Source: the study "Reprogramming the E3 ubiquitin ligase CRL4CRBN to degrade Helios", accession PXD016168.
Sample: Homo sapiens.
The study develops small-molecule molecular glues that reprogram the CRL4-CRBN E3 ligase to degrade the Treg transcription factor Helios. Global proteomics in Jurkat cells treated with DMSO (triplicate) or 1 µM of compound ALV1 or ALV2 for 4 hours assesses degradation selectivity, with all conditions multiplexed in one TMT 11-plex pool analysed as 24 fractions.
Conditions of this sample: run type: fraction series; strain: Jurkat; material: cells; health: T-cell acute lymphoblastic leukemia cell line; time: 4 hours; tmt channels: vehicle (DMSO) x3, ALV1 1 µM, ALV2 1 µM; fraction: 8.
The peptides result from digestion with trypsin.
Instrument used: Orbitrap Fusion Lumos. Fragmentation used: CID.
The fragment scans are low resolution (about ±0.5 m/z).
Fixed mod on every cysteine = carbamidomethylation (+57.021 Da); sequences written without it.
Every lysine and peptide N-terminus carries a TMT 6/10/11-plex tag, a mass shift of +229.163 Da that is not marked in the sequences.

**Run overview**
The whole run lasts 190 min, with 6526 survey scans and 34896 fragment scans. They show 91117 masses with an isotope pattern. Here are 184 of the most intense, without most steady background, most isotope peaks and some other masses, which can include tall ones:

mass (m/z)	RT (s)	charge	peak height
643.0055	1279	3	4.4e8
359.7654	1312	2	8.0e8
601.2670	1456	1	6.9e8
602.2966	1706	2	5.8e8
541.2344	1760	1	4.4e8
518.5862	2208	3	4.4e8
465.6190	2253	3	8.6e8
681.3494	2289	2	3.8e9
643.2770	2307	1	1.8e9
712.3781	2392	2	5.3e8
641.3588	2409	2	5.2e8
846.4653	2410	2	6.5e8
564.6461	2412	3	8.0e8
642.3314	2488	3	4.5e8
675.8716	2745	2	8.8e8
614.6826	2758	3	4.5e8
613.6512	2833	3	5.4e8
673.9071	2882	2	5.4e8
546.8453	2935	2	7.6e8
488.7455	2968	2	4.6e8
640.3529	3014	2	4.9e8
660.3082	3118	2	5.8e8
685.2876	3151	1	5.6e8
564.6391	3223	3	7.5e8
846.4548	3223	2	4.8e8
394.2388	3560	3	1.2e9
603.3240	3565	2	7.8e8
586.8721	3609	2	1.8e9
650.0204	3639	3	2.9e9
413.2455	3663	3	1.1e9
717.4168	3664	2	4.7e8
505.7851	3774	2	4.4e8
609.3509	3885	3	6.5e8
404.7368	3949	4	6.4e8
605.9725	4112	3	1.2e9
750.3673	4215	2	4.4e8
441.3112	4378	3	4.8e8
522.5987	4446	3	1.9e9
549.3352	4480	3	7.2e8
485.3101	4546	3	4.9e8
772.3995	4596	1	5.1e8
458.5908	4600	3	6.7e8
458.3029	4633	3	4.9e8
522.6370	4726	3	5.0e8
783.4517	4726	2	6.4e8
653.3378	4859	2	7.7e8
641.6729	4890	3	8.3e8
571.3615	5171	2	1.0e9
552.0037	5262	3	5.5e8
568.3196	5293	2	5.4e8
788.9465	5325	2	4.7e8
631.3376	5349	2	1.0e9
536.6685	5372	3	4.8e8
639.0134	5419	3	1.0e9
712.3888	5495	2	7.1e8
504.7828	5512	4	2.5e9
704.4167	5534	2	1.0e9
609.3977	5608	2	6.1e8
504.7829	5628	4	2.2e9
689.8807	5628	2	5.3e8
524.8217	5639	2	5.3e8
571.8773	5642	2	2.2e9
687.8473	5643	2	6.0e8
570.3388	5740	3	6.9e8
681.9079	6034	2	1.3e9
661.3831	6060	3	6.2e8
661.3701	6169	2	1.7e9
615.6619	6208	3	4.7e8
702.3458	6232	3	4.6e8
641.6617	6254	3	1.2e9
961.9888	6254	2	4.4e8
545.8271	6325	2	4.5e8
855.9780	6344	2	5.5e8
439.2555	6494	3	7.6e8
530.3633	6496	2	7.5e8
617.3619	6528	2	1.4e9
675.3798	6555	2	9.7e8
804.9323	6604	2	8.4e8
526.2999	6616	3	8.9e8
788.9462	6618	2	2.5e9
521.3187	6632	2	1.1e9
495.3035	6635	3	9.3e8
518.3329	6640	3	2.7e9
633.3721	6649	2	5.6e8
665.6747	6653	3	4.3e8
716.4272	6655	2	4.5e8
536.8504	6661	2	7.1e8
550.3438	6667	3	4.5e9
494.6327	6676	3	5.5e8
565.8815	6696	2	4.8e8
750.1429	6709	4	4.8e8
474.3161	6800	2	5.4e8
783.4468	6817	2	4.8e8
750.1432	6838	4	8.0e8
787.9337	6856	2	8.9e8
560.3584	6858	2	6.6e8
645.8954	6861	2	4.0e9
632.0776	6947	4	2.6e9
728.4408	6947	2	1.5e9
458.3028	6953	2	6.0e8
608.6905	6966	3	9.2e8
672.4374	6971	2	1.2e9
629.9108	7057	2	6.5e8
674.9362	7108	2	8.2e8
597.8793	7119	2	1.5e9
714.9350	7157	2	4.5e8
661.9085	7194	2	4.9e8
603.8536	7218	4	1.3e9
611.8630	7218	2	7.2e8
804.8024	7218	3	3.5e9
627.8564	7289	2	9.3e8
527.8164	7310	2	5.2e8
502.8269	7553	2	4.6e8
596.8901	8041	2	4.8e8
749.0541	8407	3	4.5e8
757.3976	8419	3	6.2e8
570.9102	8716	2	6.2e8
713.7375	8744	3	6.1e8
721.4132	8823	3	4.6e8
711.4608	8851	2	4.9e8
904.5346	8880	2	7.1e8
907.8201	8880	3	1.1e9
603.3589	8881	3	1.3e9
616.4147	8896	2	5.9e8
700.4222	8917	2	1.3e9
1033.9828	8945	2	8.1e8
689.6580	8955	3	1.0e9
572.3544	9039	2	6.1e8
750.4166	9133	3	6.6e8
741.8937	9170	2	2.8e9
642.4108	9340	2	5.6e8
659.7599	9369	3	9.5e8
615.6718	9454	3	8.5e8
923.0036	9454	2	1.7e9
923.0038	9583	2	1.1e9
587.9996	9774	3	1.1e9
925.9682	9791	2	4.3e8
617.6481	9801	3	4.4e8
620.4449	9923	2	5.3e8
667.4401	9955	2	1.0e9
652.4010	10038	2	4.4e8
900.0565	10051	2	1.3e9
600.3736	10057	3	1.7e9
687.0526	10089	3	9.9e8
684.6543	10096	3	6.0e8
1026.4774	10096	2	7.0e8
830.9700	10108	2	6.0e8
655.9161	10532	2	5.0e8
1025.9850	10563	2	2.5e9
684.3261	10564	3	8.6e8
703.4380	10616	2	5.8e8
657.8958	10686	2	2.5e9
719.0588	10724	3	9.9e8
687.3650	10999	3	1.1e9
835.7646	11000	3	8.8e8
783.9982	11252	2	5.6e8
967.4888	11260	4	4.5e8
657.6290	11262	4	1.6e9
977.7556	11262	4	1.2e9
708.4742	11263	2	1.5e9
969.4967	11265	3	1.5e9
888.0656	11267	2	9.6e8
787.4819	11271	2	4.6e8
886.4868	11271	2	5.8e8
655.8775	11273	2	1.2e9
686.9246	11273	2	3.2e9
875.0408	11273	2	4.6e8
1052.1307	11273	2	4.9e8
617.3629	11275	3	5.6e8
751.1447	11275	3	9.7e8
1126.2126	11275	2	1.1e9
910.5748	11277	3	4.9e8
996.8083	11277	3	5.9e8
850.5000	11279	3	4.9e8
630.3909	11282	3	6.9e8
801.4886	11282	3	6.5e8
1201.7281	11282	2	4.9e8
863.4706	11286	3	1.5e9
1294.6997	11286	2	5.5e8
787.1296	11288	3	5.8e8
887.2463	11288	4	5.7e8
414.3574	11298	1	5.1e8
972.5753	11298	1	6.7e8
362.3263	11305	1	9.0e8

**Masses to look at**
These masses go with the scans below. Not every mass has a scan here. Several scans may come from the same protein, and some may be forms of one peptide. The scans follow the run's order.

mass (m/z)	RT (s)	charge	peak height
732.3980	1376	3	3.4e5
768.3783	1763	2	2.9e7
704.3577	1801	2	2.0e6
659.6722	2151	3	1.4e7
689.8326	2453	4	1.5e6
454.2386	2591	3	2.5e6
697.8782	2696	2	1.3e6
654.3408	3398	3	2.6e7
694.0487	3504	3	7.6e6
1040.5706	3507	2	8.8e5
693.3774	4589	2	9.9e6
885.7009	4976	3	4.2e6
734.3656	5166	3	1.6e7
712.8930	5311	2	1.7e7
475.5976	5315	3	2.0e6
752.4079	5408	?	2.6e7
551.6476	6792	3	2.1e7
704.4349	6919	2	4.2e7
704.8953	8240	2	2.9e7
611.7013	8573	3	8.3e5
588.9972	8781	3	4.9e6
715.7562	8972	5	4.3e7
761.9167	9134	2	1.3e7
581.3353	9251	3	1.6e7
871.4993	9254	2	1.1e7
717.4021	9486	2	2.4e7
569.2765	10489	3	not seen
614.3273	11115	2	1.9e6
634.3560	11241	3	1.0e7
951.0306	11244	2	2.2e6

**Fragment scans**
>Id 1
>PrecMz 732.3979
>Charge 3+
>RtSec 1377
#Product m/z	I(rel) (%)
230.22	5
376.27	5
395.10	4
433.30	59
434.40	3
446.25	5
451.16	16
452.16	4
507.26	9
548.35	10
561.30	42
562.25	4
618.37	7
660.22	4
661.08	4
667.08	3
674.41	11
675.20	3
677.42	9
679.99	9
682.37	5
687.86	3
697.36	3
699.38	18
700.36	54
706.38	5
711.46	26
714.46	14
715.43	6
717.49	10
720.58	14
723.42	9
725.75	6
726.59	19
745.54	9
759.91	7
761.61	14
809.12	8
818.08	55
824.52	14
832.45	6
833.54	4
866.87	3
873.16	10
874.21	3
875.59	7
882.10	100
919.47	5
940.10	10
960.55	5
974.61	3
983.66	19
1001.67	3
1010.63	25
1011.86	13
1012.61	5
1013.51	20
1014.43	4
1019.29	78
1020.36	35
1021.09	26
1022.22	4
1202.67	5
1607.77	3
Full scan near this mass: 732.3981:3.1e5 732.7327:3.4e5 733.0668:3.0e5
Matches:
#1 SEDIASQSNKEN[+0.9840]GK (secure, 99%)
Source protein: Zinc finger CCCH domain-containing protein 7A (ZC3H7A, Q8IWR0)
Peak labels:
376.27 y1
433.30 y2
434.40 y2 13C
446.25 b2
548.35 y3
561.30 b3
562.25 b3 13C
618.37 y7 2+
674.41 b4
677.42 y4
682.37 y8 2+
745.54 b5
759.91 b10 2+
761.61 y10 2+
809.12 y11-H2O 2+
818.08 y11 2+
824.52 b11 2+
832.45 b6
873.16 b12-H2O 2+
875.59 y12 2+
882.10 b12 2+
940.10 y13 2+
960.55 b7

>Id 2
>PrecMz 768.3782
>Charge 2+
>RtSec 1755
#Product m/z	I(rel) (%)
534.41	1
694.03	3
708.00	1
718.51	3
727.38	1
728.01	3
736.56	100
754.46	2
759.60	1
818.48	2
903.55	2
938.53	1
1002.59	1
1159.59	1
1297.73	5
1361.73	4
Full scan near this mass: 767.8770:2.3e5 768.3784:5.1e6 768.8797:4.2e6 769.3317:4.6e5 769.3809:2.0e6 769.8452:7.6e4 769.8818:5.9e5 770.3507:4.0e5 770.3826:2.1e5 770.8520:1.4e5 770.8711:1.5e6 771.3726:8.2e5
Matches:
#1 M[+15.9949]QQGGAPSPFDR (probable, 90%)
Source protein: ATP-dependent 6-phosphofructokinase, platelet type (PFKP, Q01813)
Peak labels:
534.41 y4
718.51 y6
818.48 b6
903.55 y9
1002.59 b8
1361.73 b11

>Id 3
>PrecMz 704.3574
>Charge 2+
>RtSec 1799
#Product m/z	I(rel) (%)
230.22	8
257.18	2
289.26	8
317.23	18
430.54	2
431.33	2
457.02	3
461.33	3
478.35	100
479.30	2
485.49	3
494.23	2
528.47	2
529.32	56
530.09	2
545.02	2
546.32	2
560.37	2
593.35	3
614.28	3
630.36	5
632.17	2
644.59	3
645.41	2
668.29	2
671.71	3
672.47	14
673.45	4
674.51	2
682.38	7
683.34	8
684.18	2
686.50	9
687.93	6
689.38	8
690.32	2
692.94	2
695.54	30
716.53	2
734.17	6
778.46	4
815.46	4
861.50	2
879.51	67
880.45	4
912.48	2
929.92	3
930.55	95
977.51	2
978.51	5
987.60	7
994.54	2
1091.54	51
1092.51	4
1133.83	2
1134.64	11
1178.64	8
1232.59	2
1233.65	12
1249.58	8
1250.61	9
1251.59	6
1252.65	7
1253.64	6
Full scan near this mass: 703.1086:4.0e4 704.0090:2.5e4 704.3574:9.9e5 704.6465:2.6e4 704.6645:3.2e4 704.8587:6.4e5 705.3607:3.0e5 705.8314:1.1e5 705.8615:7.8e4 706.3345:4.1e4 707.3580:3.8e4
Matches:
#1 SPDTANDGFVR (secure, 99%)
Source protein: Heterogeneous nuclear ribonucleoprotein H (HNRNPH1, P31943) (or a close relative)
Peak labels:
257.18 y2-NH3
289.26 a1
317.23 b1
461.33 y4-NH3
478.35 y4
479.30 y4 13C
529.32 b3
546.32 y10 2+
593.35 y5
630.36 b4
683.34 b5-H2O
684.18 b5-H2O 13C
689.38 y6-H2O
695.54 precursor-H2O 2+
778.46 y7
815.46 b6
861.50 y8-H2O
879.51 y8
880.45 y8 13C
912.48 b7-H2O
930.55 b7
987.60 b8
1091.54 y10
1092.51 y10 13C
1134.64 b9
1233.65 b10

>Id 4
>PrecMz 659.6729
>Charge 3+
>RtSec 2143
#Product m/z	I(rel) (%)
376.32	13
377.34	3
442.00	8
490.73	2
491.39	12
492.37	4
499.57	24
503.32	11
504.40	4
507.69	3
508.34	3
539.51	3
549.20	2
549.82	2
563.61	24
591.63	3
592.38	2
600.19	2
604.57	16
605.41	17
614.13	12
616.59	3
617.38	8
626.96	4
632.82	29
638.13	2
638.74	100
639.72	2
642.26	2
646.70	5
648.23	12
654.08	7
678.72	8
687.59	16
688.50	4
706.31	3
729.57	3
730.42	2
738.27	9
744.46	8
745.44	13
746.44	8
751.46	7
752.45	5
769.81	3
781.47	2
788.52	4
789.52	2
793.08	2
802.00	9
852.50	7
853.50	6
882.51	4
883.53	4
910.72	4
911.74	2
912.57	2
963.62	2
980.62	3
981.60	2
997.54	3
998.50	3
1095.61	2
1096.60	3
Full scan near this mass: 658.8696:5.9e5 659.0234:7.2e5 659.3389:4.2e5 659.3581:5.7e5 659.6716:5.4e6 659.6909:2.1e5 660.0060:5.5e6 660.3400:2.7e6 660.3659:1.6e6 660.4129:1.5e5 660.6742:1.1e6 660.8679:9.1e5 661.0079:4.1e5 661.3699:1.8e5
Matches:
#1 SADLEHDQTM[+15.9949]LDK (secure, 99%)
Source protein: CLIP-associating protein 1 (CLASP1, Q7Z460)
Peak labels:
376.32 y1
377.34 y1 13C
491.39 y2
492.37 y2 13C
499.57 b7 2+
503.32 b3
504.40 b3 13C
563.61 b8 2+
604.57 y3
614.13 b9 2+
687.59 b10 2+
738.27 y10 2+
745.44 b5
746.44 b5 13C
751.46 y4
852.50 y5
882.51 b6
980.62 y6
997.54 b7
1095.61 y7

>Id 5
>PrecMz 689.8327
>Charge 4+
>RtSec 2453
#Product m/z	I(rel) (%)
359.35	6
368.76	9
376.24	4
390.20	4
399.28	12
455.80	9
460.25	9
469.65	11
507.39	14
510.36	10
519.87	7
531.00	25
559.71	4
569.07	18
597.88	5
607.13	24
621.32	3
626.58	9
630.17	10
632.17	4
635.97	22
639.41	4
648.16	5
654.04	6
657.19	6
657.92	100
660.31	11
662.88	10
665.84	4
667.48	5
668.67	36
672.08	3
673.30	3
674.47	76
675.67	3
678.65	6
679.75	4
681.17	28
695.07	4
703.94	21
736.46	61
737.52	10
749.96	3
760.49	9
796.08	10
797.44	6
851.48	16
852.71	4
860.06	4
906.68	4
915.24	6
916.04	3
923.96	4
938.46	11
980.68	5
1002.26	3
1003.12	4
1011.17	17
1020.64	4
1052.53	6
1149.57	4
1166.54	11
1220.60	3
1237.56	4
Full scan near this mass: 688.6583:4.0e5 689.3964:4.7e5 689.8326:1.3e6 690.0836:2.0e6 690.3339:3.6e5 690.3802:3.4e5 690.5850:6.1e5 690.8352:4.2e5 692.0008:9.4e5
Matches:
#1 DEVSHLQSGSHLANNSDPESTFR (secure, 99%)
Source protein: Protein transport protein Sec16A (SEC16A, O15027)
Peak labels:
368.76 y6 2+
399.28 b5 2+
455.80 b6 2+
469.65 b11 3+ or y8 2+
507.39 b12 3+
510.36 y4
531.00 b13 3+
569.07 b14 3+
607.13 b15 3+
621.32 y5-H2O
639.41 y5
660.31 b4
674.47 b17 3+
703.94 b11 2+
736.46 y6
737.52 y6 13C
760.49 b12 2+
796.08 b13 2+
797.44 b5
851.48 y7
860.06 y16 2+
923.96 y17 2+
938.46 y8
980.68 y18 2+
1011.17 b17 2+
1020.64 b7-H2O
1052.53 y9
1149.57 y10-NH3
1166.54 y10
1220.60 y11-NH3
1237.56 y11

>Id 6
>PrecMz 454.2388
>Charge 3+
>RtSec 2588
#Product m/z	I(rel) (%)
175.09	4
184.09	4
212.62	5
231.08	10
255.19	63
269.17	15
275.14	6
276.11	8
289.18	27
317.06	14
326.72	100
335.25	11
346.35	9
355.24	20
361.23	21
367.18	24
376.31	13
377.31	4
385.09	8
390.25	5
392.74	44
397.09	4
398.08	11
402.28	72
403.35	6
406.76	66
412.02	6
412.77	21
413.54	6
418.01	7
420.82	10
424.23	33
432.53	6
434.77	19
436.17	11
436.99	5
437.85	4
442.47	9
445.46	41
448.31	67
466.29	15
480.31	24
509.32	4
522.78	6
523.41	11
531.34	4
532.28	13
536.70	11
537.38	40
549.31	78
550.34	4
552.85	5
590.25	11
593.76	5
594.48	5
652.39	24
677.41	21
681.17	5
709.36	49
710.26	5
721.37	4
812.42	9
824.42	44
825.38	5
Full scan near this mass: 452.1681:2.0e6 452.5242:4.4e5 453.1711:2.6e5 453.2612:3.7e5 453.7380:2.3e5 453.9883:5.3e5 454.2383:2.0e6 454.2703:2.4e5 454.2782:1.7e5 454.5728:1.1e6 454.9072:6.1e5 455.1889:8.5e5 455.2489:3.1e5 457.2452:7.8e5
Matches:
#1 HGIN[+0.9840]CFINR (secure, 99%)
Source protein: T-complex protein 1 subunit beta (CCT2, P78371)
Peak labels:
175.09 y1
184.09 b1 2+
212.62 b2 2+
269.17 b3 2+
275.14 y4 2+
289.18 y2
326.72 b4 2+
355.24 y5 2+
367.18 b1
402.28 y3
403.35 y3 13C
406.76 b5 2+
412.77 y6 2+
424.23 b2
448.31 precursor-H2O 3+
480.31 b6 2+
509.32 a3
532.28 y4-NH3
536.70 b7 2+
537.38 b3
549.31 y4
550.34 y4 13C
593.76 b8 2+
652.39 b4
709.36 y5
710.26 y5 13C
812.42 b5
824.42 y6
825.38 y6 13C

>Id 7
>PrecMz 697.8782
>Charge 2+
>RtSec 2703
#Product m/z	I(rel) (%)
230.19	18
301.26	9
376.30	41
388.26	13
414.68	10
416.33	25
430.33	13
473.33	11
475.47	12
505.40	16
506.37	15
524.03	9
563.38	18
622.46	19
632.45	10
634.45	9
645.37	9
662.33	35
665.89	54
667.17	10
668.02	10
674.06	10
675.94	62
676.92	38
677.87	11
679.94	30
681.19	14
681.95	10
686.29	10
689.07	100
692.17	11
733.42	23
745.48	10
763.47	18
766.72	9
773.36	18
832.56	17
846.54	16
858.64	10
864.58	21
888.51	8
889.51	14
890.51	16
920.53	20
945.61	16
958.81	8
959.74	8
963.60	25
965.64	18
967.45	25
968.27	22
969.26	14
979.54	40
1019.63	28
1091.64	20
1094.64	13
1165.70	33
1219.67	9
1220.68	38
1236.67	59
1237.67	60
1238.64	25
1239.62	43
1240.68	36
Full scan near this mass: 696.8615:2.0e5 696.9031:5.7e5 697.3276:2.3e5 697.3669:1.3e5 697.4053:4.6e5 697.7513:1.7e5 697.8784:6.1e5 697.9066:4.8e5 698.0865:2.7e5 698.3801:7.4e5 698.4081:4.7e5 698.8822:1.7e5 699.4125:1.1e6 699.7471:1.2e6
Matches:
#1 GEFVTTVQQ[+0.9840]R (probable, 95%)
Source protein: Malate dehydrogenase, cytoplasmic (MDH1, P40925)
Peak labels:
388.26 a2
416.33 b2
563.38 b3
632.45 y5
634.45 a4
662.33 b4
689.07 precursor-H2O 2+
733.42 y6
745.48 b5-H2O
763.47 b5
832.56 y7
846.54 b6-H2O
864.58 b6
945.61 b7-H2O
963.60 b7
979.54 y8
1091.64 b8
1220.68 b9

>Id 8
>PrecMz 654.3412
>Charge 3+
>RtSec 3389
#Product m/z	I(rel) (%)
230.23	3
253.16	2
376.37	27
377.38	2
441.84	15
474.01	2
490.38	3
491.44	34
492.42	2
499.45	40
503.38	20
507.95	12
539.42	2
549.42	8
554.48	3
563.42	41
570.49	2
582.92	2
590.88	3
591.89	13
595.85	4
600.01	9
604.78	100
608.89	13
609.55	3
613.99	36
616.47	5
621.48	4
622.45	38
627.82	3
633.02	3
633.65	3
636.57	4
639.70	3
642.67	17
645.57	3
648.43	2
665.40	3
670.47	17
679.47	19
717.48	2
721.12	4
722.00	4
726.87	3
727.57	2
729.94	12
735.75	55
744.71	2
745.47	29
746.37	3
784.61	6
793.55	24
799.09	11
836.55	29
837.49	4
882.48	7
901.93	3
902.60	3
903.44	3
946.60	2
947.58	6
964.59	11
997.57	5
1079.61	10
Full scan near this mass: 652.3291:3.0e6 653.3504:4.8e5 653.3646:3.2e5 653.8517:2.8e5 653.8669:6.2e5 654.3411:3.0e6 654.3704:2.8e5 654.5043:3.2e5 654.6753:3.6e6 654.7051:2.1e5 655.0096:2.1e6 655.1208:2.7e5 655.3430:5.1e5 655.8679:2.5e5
Against scan 4, this peptide measures about 16.00 Da lighter. Recurring here: that scan's b5, b6, b7, b7 2+, b8 2+, b9 2+, y1 and y2. Shifted by that mass, divided by the ion's charge: scan 4's b10 2+ to 679.47, y5 to 836.55, y6 to 964.59, y7 to 1079.61, y10 2+ to 729.94.
Matches:
#1 SADLEHDQTMLDK (secure, 99%)
Source protein: CLIP-associating protein 1 (CLASP1, Q7Z460)
Peak labels:
376.37 y1
377.38 y1 13C
441.84 b6 2+
491.44 y2
492.42 y2 13C
499.45 b7 2+
503.38 b3
563.42 b8 2+
600.01 y8-H2O 2+
604.78 b9-H2O 2+
608.89 y8 2+
613.99 b9 2+
616.47 b4
670.47 b10-H2O 2+
679.47 b10 2+
729.94 y10 2+
735.75 b11 2+ or y4
745.47 b5
746.37 b5 13C
793.55 b12 2+
836.55 y5
837.49 y5 13C
882.48 b6
946.60 y6-H2O
947.58 y6-NH3
964.59 y6
997.57 b7
1079.61 y7

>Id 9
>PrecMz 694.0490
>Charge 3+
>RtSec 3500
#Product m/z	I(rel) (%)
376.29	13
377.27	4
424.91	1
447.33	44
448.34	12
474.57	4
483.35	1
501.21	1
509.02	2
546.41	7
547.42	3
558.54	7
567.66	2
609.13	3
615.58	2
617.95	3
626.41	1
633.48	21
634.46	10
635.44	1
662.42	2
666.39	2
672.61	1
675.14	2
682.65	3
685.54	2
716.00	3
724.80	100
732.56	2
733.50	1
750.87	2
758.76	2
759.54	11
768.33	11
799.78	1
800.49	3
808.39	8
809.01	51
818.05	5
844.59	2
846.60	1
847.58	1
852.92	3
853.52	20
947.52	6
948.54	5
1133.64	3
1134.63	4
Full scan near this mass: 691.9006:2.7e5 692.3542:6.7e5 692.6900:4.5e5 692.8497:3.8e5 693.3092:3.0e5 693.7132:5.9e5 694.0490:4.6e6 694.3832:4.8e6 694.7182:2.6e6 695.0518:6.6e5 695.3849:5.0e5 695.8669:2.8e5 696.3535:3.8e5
Matches:
#1 TSSDNNVSVTNVSVAK (secure, 99%)
Source protein: RecQ-like DNA helicase BLM (BLM, P54132)
Peak labels:
376.29 y1
377.27 y1 13C
447.33 y2
448.34 y2 13C
546.41 y3
547.42 y3 13C
617.95 b10 2+
633.48 y4
634.46 y4 13C
724.80 b12 2+
768.33 b13 2+
808.39 b14-H2O 2+
852.92 b15 2+

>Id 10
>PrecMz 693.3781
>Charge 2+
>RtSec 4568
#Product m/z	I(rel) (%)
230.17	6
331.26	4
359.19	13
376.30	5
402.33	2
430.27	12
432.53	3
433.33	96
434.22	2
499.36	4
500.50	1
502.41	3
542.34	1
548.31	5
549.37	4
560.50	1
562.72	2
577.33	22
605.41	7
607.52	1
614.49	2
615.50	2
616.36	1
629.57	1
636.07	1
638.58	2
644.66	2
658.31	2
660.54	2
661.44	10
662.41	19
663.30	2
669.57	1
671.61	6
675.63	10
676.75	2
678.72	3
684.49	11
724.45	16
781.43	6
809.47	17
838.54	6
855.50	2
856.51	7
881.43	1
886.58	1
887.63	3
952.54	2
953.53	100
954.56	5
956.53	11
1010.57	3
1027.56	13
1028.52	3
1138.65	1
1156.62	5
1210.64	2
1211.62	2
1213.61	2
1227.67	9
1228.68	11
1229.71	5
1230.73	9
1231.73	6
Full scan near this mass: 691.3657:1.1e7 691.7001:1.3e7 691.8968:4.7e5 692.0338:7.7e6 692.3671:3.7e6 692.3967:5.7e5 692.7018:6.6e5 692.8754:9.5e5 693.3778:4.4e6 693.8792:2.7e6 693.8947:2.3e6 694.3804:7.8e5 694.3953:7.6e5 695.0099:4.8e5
Matches:
#1 EAFFGGN[+0.9840]GK (secure, 99%)
Source protein: Zinc finger CCCH domain-containing protein 7A (ZC3H7A, Q8IWR0)
Peak labels:
331.26 a1
359.19 b1
376.30 y1
402.33 a2
430.27 b2
433.33 y2
434.22 y2 13C
548.31 y3
577.33 b3
605.41 y4
662.41 y5
663.30 y5 13C
684.49 precursor-H2O 2+
724.45 b4
781.43 b5
809.47 y6
838.54 b6
953.53 b7
954.56 b7 13C
956.53 y7
1027.56 y8
1028.52 y8 13C

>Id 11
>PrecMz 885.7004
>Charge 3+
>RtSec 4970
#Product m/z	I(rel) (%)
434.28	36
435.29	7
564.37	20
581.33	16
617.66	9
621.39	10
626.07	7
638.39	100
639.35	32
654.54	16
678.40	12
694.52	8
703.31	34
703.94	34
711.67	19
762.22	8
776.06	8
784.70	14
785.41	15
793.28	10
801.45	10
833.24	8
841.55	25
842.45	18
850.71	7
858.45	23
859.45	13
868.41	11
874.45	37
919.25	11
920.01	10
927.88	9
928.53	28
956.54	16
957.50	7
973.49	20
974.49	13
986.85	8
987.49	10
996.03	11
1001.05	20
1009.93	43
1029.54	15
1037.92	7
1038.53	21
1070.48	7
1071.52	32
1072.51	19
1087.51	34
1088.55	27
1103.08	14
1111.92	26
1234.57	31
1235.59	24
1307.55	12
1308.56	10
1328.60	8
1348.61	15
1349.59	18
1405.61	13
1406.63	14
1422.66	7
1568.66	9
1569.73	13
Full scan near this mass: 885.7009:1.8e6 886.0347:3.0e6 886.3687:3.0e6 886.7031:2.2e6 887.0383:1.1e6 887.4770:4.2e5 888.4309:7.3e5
Matches:
#1 GGGYGGYDDYNGYNDGYGFGSDR (secure, 99%)
Source protein: Heterogeneous nuclear ribonucleoprotein H (HNRNPH1, P31943)
Peak labels:
434.28 y4
435.29 y4 13C
564.37 b4
581.33 y5
621.39 b5
626.07 y11 2+
638.39 y6
639.35 y6 13C
654.54 y12 2+
678.40 b6
694.52 b12-H2O 2+
703.31 b12 2+
711.67 y13 2+
776.06 b13-H2O 2+
793.28 y14 2+
801.45 y7
841.55 b7 or y15-H2O 2+
850.71 y15 2+
858.45 y8
859.45 y8 13C
927.88 b16 2+
956.54 b8
957.50 b8 13C
973.49 y9
974.49 y9 13C
1070.48 y10-NH3
1071.52 b9
1072.51 b9 13C
1087.51 y10
1088.55 y10 13C
1234.57 b10
1235.59 b10 13C
1307.55 y12
1308.56 y12 13C
1348.61 b11
1405.61 b12
1406.63 b12 13C
1568.66 b13

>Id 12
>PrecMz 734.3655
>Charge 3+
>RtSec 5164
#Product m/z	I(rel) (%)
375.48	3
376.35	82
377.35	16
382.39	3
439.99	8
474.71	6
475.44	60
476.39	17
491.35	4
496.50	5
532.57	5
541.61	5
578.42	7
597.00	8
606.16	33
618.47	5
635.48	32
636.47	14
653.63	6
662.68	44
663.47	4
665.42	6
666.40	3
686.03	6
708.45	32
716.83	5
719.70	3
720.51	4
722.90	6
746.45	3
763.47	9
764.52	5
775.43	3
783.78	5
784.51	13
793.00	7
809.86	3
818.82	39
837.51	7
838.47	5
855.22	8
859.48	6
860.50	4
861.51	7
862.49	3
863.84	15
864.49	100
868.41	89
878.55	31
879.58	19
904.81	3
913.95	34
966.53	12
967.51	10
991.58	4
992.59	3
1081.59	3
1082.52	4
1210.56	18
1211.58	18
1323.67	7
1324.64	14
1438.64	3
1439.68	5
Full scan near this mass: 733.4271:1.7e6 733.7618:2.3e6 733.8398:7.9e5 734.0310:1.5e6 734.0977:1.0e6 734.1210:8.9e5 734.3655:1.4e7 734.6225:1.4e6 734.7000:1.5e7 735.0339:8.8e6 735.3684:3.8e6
Matches:
#1 NFSSATEDEIDQCVK (secure, 99%)
Source protein: AT-rich interactive domain-containing protein 4A (ARID4A, P29374)
Peak labels:
376.35 y1
377.35 y1 13C
382.39 y4 2+
439.99 y5 2+
475.44 y2
476.39 y2 13C
491.35 b2
496.50 y6 2+
578.42 b3
597.00 b9-H2O 2+
606.16 b9 2+
635.48 y3
636.47 y3 13C
662.68 b10 2+
665.42 b4
666.40 b4 13C
708.45 a5
746.45 y4-NH3
763.47 y4
764.52 y4 13C
837.51 b6
838.47 b6 13C
861.51 y5-NH3
862.49 y5-NH3 13C
863.84 b13 2+
878.55 y5
879.58 y5 13C
966.53 b7
967.51 b7 13C
991.58 y6
1081.59 b8
1210.56 b9
1323.67 b10
1438.64 b11

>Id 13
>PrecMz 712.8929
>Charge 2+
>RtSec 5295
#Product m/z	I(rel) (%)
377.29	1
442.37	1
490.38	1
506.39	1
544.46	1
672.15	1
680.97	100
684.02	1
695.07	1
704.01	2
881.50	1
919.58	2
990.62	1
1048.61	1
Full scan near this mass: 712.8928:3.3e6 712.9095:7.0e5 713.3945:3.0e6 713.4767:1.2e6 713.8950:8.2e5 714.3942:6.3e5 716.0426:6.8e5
Matches:
#1 FLAQTEALM[+15.9949]R (probable, 90%)
Source protein: Glucose-6-phosphate isomerase (GPI, P06744)
Peak labels:
377.29 b1
490.38 b2
919.58 b6
990.62 b7

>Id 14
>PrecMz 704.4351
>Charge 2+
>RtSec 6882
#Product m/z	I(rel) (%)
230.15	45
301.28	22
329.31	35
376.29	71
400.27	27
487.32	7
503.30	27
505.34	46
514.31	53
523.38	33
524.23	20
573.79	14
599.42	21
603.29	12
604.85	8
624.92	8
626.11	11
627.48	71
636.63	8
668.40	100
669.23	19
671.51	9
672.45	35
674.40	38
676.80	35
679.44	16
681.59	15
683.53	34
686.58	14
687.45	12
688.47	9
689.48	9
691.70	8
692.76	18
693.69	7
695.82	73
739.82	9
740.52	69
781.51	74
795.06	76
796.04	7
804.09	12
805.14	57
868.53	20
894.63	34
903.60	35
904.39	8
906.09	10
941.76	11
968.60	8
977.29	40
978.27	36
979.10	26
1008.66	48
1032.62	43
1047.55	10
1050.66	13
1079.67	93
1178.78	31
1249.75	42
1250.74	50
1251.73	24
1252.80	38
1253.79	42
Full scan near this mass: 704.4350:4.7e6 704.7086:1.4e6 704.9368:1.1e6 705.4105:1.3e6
Matches:
#1 VANLLYEK (secure, 99%)
Source protein: Proteasome subunit beta type-3 (PSMB3, P49720)
Peak labels:
301.28 a1
329.31 b1
376.29 y1
400.27 b2
487.32 y2-H2O
505.34 y2
514.31 b3
599.42 a4
627.48 b4
668.40 y3
669.23 y3 13C
695.82 precursor-H2O 2+
740.52 b5
781.51 y4
894.63 y5
903.60 b6
1008.66 y6
1032.62 b7
1079.67 y7

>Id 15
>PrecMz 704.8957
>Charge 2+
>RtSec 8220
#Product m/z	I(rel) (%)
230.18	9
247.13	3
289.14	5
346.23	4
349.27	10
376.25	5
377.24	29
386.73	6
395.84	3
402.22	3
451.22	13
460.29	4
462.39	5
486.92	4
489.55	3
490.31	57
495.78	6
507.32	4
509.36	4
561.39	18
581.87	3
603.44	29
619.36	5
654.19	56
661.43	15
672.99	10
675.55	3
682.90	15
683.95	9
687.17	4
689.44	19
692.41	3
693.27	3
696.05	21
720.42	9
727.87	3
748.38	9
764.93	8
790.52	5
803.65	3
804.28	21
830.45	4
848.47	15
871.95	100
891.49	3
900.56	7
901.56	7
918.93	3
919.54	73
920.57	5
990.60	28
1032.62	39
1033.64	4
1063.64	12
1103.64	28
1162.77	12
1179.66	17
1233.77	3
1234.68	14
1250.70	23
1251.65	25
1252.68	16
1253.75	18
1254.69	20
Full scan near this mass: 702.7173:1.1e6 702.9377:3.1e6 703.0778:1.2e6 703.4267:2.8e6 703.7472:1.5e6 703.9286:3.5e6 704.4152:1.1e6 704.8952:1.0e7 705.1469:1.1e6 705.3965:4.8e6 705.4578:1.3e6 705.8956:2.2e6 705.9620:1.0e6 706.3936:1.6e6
Matches:
#1 FLAQTEALMR (secure, 99%)
Source protein: Glucose-6-phosphate isomerase (GPI, P06744)
Peak labels:
289.14 y2-NH3
349.27 a1
377.24 b1
402.22 y3-NH3
451.22 y8-H2O 2+
460.29 y8 2+
462.39 a2
490.31 y4 or b2
561.39 b3
619.36 y5
661.43 a4
689.44 b4
696.05 precursor-H2O 2+
720.42 y6
790.52 b5
830.45 y7-H2O
848.47 y7
891.49 a6
919.54 y8
920.57 y8 13C
990.60 b7
1032.62 y9
1033.64 y9 13C
1103.64 b8
1234.68 b9

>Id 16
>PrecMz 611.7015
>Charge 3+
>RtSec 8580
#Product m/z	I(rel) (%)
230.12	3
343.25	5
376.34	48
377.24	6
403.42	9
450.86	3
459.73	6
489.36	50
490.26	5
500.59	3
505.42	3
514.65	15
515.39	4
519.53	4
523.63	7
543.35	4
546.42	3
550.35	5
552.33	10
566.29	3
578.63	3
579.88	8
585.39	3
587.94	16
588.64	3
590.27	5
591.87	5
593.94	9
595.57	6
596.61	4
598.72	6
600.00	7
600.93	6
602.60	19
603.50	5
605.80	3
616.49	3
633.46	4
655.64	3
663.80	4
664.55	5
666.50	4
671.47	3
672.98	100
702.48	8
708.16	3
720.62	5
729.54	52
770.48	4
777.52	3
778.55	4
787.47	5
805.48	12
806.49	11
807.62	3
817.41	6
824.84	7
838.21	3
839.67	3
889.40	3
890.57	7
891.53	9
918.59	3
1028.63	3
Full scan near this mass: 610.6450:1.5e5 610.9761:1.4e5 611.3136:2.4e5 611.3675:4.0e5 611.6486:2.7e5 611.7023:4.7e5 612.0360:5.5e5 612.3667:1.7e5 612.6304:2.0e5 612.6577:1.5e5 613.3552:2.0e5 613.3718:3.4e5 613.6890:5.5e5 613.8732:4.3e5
Matches:
#1 IPYVDTQGQLIK (secure, 99%)
Source protein: UDP-N-acetylhexosamine pyrophosphorylase (UAP1, Q16222)
Peak labels:
343.25 b1
376.34 y1
377.24 y1 13C
489.36 y2
490.26 y2 13C
552.33 b8 2+
602.60 y3
672.98 b10 2+
702.48 b4
729.54 b11 2+
787.47 y5
817.41 b5
918.59 b6
1028.63 b7-H2O

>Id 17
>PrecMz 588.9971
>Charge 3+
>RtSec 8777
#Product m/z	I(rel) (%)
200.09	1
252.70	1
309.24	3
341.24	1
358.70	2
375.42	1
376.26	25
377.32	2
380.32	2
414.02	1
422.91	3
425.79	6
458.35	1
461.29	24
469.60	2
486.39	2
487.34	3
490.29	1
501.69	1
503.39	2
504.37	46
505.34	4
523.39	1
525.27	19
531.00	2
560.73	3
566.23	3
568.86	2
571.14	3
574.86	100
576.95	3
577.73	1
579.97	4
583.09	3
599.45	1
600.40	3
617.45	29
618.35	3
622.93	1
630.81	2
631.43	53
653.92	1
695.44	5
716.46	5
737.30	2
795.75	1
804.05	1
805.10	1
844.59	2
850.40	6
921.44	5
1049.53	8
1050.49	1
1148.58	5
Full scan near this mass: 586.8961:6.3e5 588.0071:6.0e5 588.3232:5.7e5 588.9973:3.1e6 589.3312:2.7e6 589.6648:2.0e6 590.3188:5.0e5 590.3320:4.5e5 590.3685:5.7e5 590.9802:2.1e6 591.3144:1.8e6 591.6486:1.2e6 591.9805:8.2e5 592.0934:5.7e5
Matches:
#1 MESCLAQVLQK (secure, 99%)
Source protein: CLIP-associating protein 1 (CLASP1, Q7Z460)
Peak labels:
309.24 y3 2+
358.70 y4 2+
376.26 y1
377.32 y1 13C
422.91 y5 2+
425.79 b5 2+
461.29 b6 2+
486.39 y2-H2O
487.34 y2-NH3
504.37 y2
505.34 y2 13C
525.27 b7 2+
574.86 b8 2+
583.09 precursor-H2O 3+
600.40 y3-NH3
617.45 y3
618.35 y3 13C
631.43 b9 2+
695.44 b10 2+
716.46 y4
844.59 y5
850.40 b5
921.44 b6
1049.53 b7
1050.49 b7 13C
1148.58 b8

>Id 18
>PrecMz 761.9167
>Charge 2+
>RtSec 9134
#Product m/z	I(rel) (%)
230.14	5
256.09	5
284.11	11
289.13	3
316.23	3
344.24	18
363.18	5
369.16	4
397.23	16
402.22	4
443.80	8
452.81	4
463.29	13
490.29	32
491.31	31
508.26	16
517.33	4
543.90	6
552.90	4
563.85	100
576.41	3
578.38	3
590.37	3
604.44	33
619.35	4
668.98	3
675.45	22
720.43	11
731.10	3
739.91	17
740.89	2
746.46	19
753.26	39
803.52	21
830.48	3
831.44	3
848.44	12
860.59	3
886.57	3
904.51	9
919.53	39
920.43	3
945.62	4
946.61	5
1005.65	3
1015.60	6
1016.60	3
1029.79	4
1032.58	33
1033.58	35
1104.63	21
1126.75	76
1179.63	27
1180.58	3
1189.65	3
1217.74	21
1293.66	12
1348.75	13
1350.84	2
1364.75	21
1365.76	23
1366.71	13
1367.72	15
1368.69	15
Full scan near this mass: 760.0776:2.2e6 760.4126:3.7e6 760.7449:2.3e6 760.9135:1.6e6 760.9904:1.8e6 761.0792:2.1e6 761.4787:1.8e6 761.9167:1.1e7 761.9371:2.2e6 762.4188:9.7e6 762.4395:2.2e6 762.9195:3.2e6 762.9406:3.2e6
Compared with scan 15, the neutral mass is about 114.04 Da heavier. Shared peaks include that scan's y5, y6, y7, y8 and y9. Shifted by that mass: that scan's b3 to 675.45 (b4 here), b4 to 803.52 (b5 here), b5 to 904.51 (b6 here), b7 to 1104.63 (b8 here), b8 to 1217.74 (b9 here).
Matches:
#1 NFLAQTEALMR (secure, 99%)
Source protein: Glucose-6-phosphate isomerase (GPI, P06744)
Peak labels:
289.13 y2-NH3
316.23 a1
344.24 b1
402.22 y3-NH3
463.29 a2
490.29 y4
576.41 a3
590.37 y10 2+
604.44 b3
619.35 y5
675.45 b4
720.43 y6
753.26 precursor-H2O 2+
803.52 b5
830.48 y7-H2O
831.44 y7-NH3
848.44 y7
886.57 b6-H2O
904.51 b6
919.53 y8
920.43 y8 13C
1005.65 a7
1032.58 y9
1033.58 b7
1104.63 b8
1179.63 y10
1180.58 y10 13C
1189.65 a9
1217.74 b9
1348.75 b10

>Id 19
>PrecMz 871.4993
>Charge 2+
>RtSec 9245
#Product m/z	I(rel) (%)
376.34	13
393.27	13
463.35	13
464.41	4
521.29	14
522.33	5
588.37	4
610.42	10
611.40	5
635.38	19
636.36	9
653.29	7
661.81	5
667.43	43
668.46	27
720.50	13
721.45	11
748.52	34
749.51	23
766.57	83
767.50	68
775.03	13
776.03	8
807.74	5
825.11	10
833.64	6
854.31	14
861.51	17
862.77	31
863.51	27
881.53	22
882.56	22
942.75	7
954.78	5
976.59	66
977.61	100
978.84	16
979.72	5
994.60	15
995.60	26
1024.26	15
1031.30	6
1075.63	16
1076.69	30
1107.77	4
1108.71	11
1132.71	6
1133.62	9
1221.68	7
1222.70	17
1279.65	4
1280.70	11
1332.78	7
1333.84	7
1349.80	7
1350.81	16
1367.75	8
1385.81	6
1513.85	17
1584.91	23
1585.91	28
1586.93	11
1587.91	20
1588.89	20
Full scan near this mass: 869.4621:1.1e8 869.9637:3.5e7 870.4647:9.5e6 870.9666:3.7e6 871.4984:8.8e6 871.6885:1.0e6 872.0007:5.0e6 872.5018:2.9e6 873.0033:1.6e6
Matches:
#1 YQNLIDVGFSK (secure, 99%)
Source protein: Cell division cycle protein 23 homolog (CDC23, Q9UJX2)
Peak labels:
376.34 y1
393.27 b1
463.35 y2
464.41 y2 13C
521.29 b2
522.33 b2 13C
610.42 y3
635.38 b3
636.36 b3 13C
667.43 y4
720.50 a4
748.52 b4
766.57 y5
833.64 a5
861.51 b5
862.77 precursor-H2O 2+
881.53 y6
976.59 b6
977.61 y7-NH3
994.60 y7
1075.63 b7
1107.77 y8
1132.71 b8
1221.68 y9
1279.65 b9
1332.78 y10-NH3
1333.84 y10-NH3 13C

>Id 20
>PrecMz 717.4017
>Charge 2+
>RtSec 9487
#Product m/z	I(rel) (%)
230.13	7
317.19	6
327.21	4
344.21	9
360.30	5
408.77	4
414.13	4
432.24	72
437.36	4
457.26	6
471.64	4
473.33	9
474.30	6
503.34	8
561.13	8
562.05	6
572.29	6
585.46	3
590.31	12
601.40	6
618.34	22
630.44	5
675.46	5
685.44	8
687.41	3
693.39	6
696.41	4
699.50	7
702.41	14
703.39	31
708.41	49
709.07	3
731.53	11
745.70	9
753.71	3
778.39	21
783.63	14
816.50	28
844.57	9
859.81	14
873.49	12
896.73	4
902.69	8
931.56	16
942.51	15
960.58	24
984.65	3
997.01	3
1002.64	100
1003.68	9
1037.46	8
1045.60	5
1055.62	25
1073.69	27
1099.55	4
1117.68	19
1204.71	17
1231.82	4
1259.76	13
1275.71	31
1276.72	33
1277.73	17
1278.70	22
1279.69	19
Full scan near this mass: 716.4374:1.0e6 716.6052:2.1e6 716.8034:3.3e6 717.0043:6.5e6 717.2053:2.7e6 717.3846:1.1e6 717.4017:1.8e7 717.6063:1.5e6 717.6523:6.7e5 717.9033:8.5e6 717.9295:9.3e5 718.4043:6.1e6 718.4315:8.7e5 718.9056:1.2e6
Matches:
#1 SDASLLGSLWR (secure, 99%)
Source protein: RecQ-like DNA helicase BLM (BLM, P54132)
Peak labels:
317.19 b1
344.21 y2-NH3
432.24 b2
474.30 y3
503.34 b3
572.29 b4-H2O
590.31 b4
601.40 y5-NH3
618.34 y5
675.46 a5
685.44 b5-H2O
703.39 b5
708.41 precursor-H2O 2+
731.53 y6
816.50 b6
844.57 y7
873.49 b7
931.56 y8
942.51 b8-H2O
960.58 b8
984.65 y9-H2O
1002.64 y9
1003.68 y9 13C
1045.60 a9
1055.62 b9-H2O
1073.69 b9
1099.55 y10-H2O
1117.68 y10
1259.76 b10

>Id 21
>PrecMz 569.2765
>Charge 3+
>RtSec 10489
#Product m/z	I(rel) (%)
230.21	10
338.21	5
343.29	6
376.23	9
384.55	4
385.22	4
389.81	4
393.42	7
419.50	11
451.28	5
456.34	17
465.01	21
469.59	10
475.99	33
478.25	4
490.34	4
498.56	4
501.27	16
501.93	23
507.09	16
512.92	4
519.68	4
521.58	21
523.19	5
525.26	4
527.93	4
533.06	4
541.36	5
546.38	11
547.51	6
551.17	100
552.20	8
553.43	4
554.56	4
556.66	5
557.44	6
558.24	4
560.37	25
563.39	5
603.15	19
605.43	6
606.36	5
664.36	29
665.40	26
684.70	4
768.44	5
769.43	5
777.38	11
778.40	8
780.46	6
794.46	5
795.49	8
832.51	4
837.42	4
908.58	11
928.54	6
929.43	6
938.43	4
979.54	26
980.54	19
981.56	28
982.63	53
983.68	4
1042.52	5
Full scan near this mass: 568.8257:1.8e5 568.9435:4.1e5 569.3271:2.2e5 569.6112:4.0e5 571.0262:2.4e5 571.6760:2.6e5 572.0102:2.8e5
Matches:
#1 MPFYCLYYYR at M+1 (secure, 99%)
Source protein: Cell division cycle protein 23 homolog (CDC23, Q9UJX2)
Peak labels:
338.21 y2
465.01 b5 2+
469.59 y6 2+
501.27 y3
521.58 b6 2+
551.17 y7 2+
603.15 b7 2+
605.43 b3
664.36 y4
768.44 b4
777.38 y5
928.54 b5

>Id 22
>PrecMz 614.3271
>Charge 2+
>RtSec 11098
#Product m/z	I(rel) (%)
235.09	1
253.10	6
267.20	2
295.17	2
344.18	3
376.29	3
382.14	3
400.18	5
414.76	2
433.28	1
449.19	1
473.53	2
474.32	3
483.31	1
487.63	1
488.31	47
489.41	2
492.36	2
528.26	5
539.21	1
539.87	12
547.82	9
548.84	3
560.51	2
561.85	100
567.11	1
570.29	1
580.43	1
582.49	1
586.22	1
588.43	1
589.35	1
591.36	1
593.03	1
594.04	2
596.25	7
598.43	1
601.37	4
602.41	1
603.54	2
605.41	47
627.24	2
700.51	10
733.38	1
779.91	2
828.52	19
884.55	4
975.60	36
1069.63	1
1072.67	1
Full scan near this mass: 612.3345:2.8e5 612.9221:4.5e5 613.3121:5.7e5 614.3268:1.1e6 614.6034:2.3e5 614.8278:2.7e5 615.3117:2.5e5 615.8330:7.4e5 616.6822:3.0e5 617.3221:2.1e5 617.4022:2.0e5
Matches:
#1 EEIVQFFS (secure, 99%)
Source protein: Heterogeneous nuclear ribonucleoprotein H (HNRNPH1, P31943) (or a close relative)
Peak labels:
253.10 y2
382.14 y3-H2O
400.18 y3
488.31 b2
489.41 b2 13C
528.26 y4
601.37 b3
602.41 b3 13C
605.41 precursor-H2O 2+
700.51 b4
828.52 b5
975.60 b6

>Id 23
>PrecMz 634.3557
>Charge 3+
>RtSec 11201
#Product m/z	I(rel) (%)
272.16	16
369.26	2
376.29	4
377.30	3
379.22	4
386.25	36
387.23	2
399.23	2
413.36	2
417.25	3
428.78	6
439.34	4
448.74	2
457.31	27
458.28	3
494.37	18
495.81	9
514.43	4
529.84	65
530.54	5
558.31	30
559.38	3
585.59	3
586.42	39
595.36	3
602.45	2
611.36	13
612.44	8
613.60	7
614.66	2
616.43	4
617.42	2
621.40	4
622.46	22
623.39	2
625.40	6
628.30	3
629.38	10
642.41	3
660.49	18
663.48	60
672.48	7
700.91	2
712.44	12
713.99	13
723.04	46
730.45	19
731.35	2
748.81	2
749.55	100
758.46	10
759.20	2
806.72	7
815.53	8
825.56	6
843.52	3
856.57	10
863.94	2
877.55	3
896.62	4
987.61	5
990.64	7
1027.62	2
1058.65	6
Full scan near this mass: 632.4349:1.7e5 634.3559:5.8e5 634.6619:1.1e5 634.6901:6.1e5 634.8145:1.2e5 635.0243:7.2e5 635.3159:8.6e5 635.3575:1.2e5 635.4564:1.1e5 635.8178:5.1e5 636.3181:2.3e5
Matches:
#1 FPSVPVMALTATANPR (secure, 99%)
Source protein: RecQ-like DNA helicase BLM (BLM, P54132)
Peak labels:
272.16 y2
386.25 y3
387.23 y3 13C
457.31 y4
458.28 y4 13C
494.37 b7 2+
529.84 b8 2+
558.31 y5
559.38 y5 13C
586.42 b9 2+
611.36 y6-H2O
621.40 y12 2+
629.38 y6
642.41 b4-H2O
660.49 b4
663.48 b11-H2O 2+
672.48 b11 2+
712.44 y7-H2O
713.99 b12-H2O 2+
723.04 b12 2+
730.45 y7
731.35 y7 13C
749.55 b13-H2O 2+
758.46 b13 2+
815.53 b14 2+
843.52 y8
856.57 b6
987.61 b7
1027.62 y10-H2O
1058.65 b8

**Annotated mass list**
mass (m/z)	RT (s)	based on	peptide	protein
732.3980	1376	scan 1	SEDIASQSNKEN[+0.9840]GK	ZC3H7A
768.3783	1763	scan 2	M[+15.9949]QQGGAPSPFDR	PFKP
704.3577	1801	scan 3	SPDTANDGFVR	HNRNPH1 (or a close relative)
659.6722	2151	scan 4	SADLEHDQTM[+15.9949]LDK	CLASP1
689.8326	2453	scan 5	DEVSHLQSGSHLANNSDPESTFR	SEC16A
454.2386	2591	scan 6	HGIN[+0.9840]CFINR	CCT2
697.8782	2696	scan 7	GEFVTTVQQ[+0.9840]R	MDH1
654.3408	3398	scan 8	SADLEHDQTMLDK	CLASP1
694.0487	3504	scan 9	TSSDNNVSVTNVSVAK	BLM
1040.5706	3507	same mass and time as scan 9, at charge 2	TSSDNNVSVTNVSVAK	BLM
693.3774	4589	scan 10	EAFFGGN[+0.9840]GK	ZC3H7A
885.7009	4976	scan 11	GGGYGGYDDYNGYNDGYGFGSDR	HNRNPH1
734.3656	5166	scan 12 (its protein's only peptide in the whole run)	NFSSATEDEIDQCVK	ARID4A (rests on one peptide)
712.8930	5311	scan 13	FLAQTEALM[+15.9949]R	GPI
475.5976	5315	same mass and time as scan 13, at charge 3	FLAQTEALM[+15.9949]R	GPI
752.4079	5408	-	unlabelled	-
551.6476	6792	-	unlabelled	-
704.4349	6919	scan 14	VANLLYEK	PSMB3
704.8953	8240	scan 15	FLAQTEALMR	GPI
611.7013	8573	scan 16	IPYVDTQGQLIK	UAP1
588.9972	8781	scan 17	MESCLAQVLQK	CLASP1
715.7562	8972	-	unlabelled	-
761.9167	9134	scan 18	NFLAQTEALMR	GPI
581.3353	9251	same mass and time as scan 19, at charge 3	YQNLIDVGFSK	CDC23
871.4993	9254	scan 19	YQNLIDVGFSK	CDC23
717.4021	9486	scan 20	SDASLLGSLWR	BLM
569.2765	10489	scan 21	MPFYCLYYYR at M+1	CDC23
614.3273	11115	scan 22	EEIVQFFS	HNRNPH1 (or a close relative)
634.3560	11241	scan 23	FPSVPVMALTATANPR	BLM
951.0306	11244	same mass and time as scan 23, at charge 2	FPSVPVMALTATANPR	BLM

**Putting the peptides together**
- Scans 1 and 10: 2 peptides of Zinc finger CCCH domain-containing protein 7A (ZC3H7A, Q8IWR0). These scans cover residues 544-552 and 829-842 of its 971 residues.
- Scans 3, 11 and 22: 3 peptides of Heterogeneous nuclear ribonucleoprotein H (HNRNPH1, P31943). These scans cover residues 104-114, 125-132 and 237-259 of its 449 residues. 2 of the peptides could also come from a close relative.
- Scans 4, 8 and 17: 2 peptides of CLIP-associating protein 1 (CLASP1, Q7Z460). These scans cover residues 5-15 and 37-49 of its 1538 residues.
- Scans 9, 20 and 23: 3 peptides of RecQ-like DNA helicase BLM (BLM, P54132). These scans cover residues 41-56, 419-429 and 821-836 of its 1417 residues.
- Scans 13, 15 and 18: 2 peptides of Glucose-6-phosphate isomerase (GPI, P06744). These scans cover residues 428-438 of its 558 residues.
- Scans 19 and 21: 2 peptides of Cell division cycle protein 23 homolog (CDC23, Q9UJX2). These scans cover residues 251-261 and 414-423 of its 597 residues.